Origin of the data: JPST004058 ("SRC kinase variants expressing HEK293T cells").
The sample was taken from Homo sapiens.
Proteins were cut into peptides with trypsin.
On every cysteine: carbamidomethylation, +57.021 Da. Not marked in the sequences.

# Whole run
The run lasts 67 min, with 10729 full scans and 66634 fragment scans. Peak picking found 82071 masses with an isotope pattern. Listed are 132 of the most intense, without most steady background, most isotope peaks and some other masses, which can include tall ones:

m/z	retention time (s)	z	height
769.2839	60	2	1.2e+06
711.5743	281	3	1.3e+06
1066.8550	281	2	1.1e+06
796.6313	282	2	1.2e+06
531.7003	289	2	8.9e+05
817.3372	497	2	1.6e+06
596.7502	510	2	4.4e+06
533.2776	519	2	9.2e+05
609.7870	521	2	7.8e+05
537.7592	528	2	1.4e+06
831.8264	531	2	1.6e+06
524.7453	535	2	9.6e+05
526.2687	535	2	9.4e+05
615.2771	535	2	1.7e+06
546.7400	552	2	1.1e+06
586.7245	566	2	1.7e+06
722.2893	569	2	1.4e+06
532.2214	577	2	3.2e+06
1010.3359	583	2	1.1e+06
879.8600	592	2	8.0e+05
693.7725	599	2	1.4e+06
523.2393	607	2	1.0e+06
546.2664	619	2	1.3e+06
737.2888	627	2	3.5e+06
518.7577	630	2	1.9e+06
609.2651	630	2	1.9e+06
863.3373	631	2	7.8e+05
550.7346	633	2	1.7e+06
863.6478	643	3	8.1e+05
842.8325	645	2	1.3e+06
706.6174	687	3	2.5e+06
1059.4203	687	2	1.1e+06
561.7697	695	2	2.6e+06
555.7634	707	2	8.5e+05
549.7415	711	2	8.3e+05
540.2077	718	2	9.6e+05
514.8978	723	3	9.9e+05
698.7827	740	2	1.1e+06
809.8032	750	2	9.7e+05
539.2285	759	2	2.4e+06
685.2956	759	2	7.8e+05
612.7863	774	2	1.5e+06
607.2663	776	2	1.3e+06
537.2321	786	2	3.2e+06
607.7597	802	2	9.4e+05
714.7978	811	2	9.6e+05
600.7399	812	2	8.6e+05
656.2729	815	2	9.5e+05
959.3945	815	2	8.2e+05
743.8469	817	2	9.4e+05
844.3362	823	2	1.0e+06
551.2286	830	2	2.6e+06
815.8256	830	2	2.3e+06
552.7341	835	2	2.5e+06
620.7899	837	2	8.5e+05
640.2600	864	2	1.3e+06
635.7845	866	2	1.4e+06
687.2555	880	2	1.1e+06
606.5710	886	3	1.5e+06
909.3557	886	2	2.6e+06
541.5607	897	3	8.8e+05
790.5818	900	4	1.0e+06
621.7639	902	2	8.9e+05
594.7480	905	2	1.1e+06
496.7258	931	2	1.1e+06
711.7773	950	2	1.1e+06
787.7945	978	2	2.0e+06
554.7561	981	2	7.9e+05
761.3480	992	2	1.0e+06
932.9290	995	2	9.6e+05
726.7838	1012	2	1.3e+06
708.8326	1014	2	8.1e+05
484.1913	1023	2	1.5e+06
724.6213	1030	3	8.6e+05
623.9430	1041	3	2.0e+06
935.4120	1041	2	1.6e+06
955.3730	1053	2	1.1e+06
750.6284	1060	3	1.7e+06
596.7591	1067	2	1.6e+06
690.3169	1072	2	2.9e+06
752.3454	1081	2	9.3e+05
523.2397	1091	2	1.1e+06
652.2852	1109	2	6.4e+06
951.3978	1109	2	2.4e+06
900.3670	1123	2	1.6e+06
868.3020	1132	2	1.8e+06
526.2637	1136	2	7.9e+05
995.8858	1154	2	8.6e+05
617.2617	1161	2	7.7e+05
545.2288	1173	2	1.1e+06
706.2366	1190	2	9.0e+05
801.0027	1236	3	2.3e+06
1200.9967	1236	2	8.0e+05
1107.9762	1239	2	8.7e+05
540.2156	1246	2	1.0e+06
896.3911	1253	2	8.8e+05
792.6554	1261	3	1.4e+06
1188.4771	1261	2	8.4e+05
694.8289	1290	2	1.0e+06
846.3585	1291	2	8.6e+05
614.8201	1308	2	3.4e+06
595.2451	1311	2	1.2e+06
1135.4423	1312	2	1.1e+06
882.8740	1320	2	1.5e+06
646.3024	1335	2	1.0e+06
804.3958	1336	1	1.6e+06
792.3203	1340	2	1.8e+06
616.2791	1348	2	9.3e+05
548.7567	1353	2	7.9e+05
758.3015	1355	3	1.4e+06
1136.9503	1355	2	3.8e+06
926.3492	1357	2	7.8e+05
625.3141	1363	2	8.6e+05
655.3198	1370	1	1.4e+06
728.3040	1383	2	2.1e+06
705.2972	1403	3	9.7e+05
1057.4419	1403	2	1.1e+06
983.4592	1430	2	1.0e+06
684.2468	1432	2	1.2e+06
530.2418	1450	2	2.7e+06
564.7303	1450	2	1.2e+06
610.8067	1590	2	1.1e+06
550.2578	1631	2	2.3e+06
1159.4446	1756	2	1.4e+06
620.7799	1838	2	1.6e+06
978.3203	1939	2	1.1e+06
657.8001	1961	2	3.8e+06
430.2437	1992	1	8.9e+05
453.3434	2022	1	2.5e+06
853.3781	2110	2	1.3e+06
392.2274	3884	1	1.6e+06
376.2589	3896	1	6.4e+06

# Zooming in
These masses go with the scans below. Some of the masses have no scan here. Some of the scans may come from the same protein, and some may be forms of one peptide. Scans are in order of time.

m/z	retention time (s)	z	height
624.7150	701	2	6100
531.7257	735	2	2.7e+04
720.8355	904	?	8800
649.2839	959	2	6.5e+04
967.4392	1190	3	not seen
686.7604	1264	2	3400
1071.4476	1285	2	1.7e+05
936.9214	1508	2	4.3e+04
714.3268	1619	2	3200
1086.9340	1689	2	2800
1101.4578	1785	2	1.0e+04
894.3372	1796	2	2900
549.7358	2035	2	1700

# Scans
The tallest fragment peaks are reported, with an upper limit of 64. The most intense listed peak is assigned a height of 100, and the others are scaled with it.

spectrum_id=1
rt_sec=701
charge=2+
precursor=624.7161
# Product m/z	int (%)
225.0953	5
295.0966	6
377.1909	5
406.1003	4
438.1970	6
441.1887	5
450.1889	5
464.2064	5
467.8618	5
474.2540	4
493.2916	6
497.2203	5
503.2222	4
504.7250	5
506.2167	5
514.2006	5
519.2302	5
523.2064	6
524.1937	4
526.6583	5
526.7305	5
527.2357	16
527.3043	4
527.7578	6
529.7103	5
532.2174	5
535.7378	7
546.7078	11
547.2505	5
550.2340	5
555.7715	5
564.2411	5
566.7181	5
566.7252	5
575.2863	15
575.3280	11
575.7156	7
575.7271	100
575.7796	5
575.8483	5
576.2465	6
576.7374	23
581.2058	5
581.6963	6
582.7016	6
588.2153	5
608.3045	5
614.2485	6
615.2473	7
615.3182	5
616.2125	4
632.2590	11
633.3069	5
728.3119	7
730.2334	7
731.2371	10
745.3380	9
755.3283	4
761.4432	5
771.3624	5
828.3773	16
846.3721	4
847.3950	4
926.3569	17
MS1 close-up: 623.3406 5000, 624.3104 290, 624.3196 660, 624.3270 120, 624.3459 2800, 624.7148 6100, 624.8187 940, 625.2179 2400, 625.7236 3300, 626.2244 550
Best candidate: SHT[+79.9663]LS[+79.9663]GGCGGR, 95%
Explained peaks: 225.0953 b2 | 506.2167 y5 | 532.2174 y10-H3PO4++ | 575.7271 parent-H3PO4++ | 581.2058 y10++ | 588.2153 b5-H3PO4 | 616.2125 parent-NH3++ | 632.2590 y7-H3PO4 | 730.2334 y7 | 745.3380 y8-H3PO4 | 926.3569 y9-H3PO4

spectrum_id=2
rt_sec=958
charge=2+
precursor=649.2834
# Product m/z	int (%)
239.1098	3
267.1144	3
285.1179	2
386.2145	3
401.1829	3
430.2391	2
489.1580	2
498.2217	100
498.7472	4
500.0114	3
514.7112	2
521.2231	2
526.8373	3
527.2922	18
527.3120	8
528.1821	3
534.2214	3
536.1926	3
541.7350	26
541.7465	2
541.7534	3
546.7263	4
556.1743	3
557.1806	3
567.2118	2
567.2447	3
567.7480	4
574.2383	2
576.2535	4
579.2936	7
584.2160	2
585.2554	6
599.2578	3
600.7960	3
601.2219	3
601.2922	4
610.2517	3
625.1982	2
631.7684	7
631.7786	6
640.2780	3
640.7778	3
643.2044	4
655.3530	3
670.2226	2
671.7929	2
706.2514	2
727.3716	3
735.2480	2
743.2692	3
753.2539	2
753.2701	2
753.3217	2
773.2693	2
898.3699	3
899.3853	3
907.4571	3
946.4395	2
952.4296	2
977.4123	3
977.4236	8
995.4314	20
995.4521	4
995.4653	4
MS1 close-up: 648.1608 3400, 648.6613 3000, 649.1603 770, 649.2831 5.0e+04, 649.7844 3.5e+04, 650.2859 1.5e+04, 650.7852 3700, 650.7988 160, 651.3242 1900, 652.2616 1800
Best candidate: GASSPY[+79.9663]GAPGTPR, 99%
Explained peaks: 285.1179 b4-H2O | 430.2391 y4 | 498.2217 y9++ | 527.2922 y5 | 541.7350 y10++ | 576.2535 y11-H2O++ | 585.2554 y11++ | 625.1982 b6-H2O | 640.2780 parent-H2O++ | 640.7778 parent-NH3++ | 643.2044 b6 | 655.3530 y7 | 753.2539 b8-H2O | 898.3699 y8 | 977.4236 y9-H2O | 995.4314 y9

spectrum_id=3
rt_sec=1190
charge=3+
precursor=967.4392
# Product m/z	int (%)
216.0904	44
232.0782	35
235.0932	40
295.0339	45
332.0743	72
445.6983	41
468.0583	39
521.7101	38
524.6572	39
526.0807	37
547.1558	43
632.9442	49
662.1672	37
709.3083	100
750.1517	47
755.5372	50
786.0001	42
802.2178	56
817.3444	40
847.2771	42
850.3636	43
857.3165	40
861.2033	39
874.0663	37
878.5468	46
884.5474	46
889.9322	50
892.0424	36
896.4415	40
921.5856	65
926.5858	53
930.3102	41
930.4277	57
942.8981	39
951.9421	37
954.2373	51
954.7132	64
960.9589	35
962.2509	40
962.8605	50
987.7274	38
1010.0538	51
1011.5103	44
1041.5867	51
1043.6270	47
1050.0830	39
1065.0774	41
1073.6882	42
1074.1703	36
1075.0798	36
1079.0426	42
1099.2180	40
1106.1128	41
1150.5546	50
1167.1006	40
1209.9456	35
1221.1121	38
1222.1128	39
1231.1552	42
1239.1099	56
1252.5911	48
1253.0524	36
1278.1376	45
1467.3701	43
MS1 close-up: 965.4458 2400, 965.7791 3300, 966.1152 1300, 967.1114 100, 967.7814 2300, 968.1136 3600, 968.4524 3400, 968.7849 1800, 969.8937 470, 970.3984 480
Best candidate: no reliable match

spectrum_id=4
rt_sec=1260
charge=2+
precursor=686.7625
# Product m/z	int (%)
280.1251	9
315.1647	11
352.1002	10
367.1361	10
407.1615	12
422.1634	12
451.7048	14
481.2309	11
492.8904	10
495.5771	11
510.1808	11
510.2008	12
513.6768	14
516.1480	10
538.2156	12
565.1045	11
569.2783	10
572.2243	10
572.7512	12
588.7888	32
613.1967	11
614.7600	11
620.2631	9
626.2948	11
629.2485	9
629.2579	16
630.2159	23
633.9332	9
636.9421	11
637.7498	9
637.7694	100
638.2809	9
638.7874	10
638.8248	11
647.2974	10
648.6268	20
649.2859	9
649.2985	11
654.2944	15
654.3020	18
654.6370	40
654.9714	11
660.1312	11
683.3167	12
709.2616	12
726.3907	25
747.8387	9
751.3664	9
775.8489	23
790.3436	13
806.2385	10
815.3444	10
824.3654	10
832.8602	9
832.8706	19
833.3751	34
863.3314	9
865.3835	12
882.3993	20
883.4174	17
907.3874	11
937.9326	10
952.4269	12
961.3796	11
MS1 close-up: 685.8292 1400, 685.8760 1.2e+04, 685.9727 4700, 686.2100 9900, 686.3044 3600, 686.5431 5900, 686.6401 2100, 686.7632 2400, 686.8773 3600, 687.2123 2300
Best candidate: WRS[+79.9663]PS[+79.9663]HENSI, 60%; WRS[+79.9663]PSHENS[+79.9663]I, 25%
Explained peaks for the first candidate: 315.1647 y3-H2O | 407.1615 b6-H3PO4++ | 510.1808 b3 | 572.2243 b9-H3PO4++ | 637.7694 parent-H3PO4++ | 863.3314 y7

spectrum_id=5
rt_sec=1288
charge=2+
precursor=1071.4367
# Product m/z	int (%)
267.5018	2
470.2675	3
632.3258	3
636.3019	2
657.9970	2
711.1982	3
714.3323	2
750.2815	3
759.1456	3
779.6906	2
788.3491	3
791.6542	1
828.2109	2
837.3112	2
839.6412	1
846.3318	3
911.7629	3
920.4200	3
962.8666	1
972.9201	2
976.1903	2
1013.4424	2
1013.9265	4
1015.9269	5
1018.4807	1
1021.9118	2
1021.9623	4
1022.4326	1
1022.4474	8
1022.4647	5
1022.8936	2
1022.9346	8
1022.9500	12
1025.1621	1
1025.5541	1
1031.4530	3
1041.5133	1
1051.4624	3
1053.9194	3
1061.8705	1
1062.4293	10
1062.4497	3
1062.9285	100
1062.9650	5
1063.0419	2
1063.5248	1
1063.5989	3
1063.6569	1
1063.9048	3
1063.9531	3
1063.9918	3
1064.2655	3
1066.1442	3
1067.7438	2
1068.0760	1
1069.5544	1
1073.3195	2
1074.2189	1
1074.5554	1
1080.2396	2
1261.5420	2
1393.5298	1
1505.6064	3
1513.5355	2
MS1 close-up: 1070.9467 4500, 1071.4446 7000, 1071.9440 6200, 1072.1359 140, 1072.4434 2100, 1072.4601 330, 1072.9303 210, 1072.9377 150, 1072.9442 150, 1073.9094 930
Best candidate: QLLDS[+79.9663]DEEQEEDEGRNR, 60%
Explained peaks: 470.2675 b4 | 1022.4474 parent-H3PO4++ | 1062.4293 parent-H2O++ | 1062.9285 parent-NH3++ | 1261.5420 y10 | 1505.6064 y12

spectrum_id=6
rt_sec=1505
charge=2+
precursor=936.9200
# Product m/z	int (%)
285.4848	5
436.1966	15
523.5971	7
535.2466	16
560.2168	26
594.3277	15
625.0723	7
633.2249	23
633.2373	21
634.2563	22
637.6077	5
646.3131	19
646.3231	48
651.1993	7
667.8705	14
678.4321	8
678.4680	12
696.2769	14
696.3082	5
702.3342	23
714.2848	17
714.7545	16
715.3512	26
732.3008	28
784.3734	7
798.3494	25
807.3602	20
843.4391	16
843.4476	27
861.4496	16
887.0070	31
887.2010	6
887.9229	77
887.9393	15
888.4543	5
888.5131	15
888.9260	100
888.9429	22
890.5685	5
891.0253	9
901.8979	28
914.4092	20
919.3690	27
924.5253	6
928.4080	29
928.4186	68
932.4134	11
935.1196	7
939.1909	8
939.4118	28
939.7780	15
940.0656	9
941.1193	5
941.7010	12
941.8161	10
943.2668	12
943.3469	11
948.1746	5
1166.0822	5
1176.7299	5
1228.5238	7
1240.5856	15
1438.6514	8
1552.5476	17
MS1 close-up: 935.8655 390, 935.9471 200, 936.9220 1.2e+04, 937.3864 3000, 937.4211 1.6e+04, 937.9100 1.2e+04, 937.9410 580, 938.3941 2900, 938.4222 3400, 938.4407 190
Best candidate: ATSEEDVSIKS[+79.9663]PICEK, 85%; ATSEEDVS[+79.9663]IKSPICEK, 5%
Explained peaks for the first candidate: 633.2373 b6 | 646.3231 y5 | 714.2848 b7-H2O | 715.3512 y6-H3PO4 | 732.3008 b7 | 798.3494 y13-H2O++ | 807.3602 y13++ | 843.4391 y7-H3PO4 | 887.9229 parent-H3PO4++ | 914.4092 b9-H2O | 928.4080 parent-NH3++ | 932.4134 b9 | 1240.5856 y10

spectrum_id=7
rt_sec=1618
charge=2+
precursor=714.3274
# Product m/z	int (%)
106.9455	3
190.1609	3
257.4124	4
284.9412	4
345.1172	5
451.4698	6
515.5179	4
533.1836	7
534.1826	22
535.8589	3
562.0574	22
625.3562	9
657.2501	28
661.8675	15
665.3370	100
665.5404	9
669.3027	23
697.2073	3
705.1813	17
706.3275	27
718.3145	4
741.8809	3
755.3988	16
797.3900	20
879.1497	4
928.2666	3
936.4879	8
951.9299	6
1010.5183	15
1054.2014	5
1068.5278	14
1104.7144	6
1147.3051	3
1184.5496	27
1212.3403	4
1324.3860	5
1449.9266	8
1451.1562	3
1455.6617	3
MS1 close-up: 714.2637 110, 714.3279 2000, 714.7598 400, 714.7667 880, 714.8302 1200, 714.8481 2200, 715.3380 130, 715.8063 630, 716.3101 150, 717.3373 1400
Best candidate: no confident match

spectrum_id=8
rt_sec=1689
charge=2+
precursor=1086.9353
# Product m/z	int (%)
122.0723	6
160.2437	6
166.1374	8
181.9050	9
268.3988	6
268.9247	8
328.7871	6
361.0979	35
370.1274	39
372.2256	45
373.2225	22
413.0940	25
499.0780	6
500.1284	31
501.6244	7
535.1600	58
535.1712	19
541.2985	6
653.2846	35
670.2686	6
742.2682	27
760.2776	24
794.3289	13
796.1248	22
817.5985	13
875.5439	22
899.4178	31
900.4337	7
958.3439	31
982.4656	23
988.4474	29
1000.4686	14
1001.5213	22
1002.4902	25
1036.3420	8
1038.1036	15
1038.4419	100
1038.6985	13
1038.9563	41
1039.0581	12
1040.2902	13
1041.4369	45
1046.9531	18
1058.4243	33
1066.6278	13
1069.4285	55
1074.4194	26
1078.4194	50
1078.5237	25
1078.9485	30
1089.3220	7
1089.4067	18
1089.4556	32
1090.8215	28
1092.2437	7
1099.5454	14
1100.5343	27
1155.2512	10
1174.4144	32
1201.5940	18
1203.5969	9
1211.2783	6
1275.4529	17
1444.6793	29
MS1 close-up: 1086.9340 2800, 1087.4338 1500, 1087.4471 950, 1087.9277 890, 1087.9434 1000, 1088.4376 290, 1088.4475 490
Best candidate: S[+79.9663]CSMSPQDTVTSYNYPQK, 45%; SCSMS[+79.9663]PQDTVTSYNYPQK, 40%
Explained peaks for the first candidate: 372.2256 y3 | 535.1600 b5-H3PO4 | 760.2776 b7-H3PO4 | 899.4178 y7 | 982.4656 y8-H2O | 1000.4686 y8 | 1078.4194 parent-NH3++ | 1099.5454 y9

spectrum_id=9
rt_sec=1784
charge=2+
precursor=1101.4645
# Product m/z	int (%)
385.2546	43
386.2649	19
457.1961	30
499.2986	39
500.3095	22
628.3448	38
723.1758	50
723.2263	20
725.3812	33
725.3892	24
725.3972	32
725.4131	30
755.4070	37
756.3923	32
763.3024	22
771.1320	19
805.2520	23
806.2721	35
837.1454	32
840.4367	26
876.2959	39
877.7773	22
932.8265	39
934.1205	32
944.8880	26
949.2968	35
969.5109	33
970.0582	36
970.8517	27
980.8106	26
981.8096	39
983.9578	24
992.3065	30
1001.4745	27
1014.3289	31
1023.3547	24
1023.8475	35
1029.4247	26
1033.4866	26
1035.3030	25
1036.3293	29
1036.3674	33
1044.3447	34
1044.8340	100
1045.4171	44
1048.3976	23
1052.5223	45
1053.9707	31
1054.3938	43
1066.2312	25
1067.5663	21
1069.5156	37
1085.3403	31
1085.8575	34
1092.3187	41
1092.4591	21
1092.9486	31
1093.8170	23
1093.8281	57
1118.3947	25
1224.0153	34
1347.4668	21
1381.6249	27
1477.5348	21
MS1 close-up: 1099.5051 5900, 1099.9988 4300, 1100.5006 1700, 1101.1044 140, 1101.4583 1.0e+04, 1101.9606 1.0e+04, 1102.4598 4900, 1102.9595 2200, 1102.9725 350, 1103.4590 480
Best candidate: VTDDMY[+79.9663]AEQTENPENPLR, 90%
Explained peaks: 385.2546 y3 | 499.2986 y4 | 628.3448 y5 | 725.3972 y6 | 805.2520 b6 | 876.2959 b7 | 1069.5156 y9 | 1092.4591 parent-H2O++ | 1092.9486 parent-NH3++ | 1477.5348 b12

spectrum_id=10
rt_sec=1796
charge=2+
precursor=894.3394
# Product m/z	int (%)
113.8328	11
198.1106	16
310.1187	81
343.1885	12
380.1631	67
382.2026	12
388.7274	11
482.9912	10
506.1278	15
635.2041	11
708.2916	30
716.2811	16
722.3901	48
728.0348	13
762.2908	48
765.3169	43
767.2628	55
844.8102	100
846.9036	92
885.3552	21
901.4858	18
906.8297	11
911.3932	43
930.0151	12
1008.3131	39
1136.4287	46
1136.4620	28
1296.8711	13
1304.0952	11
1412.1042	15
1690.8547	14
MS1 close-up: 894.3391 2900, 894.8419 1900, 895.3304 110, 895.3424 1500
Best candidate: FCNTEDEETMY[+79.9663]LR, 55%; FCNTEDEET[+79.9663]MYLR, 5%
Explained peaks for the first candidate: 635.2041 b5-NH3 | 767.2628 b6 | 1008.3131 b8-NH3 | 1136.4287 y8

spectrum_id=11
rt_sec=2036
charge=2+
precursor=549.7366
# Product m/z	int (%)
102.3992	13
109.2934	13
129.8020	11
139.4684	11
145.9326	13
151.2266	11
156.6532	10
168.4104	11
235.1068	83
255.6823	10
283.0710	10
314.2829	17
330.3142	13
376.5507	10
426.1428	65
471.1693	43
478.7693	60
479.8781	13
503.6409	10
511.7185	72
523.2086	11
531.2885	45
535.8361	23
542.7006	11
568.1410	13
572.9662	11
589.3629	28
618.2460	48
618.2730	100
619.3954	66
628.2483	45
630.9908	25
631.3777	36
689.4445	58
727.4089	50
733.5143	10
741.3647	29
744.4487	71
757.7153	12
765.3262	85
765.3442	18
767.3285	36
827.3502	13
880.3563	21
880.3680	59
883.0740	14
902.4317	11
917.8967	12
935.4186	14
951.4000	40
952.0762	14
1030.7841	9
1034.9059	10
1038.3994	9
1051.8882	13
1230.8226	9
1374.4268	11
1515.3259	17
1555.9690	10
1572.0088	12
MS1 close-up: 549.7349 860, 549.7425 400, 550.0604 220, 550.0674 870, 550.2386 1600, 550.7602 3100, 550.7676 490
Best candidate: FADFTVY[+79.9663]R, 98%
Explained peaks: 618.2730 y4 | 765.3262 y5 | 880.3563 y6 | 951.4000 y7

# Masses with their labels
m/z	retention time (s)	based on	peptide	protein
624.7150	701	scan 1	SHT[+79.9663]LS[+79.9663]GGCGGR	IRS2
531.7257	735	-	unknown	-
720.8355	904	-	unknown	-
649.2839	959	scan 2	GASSPY[+79.9663]GAPGTPR	RIF1
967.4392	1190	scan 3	unknown	-
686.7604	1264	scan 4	WRS[+79.9663]PS[+79.9663]HENSI (site uncertain)	RIF1
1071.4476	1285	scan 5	QLLDS[+79.9663]DEEQEEDEGRNR (uncertain)	TIMELESS, if the peptide is right
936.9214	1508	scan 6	ATSEEDVSIKS[+79.9663]PICEK (site uncertain)	RIF1
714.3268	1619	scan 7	unknown	-
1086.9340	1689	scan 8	S[+79.9663]CSMSPQDTVTSYNYPQK (site uncertain)	ALG13
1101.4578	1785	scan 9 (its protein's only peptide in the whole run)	VTDDMY[+79.9663]AEQTENPENPLR	QRICH1 (rests on one peptide)
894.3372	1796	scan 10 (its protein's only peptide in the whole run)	FCNTEDEETMY[+79.9663]LR (uncertain)	STEEP1, if the peptide is right (rests on one peptide)
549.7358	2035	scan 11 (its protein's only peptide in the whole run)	FADFTVY[+79.9663]R	AATF (rests on one peptide)

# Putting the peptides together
- Scans 2, 4 and 6: 3 peptides of Telomere-associated protein RIF1 (RIF1, Q5UIP0). These scans cover residues 399-411, 1606-1621 and 2463-2472 of its 2472 residues.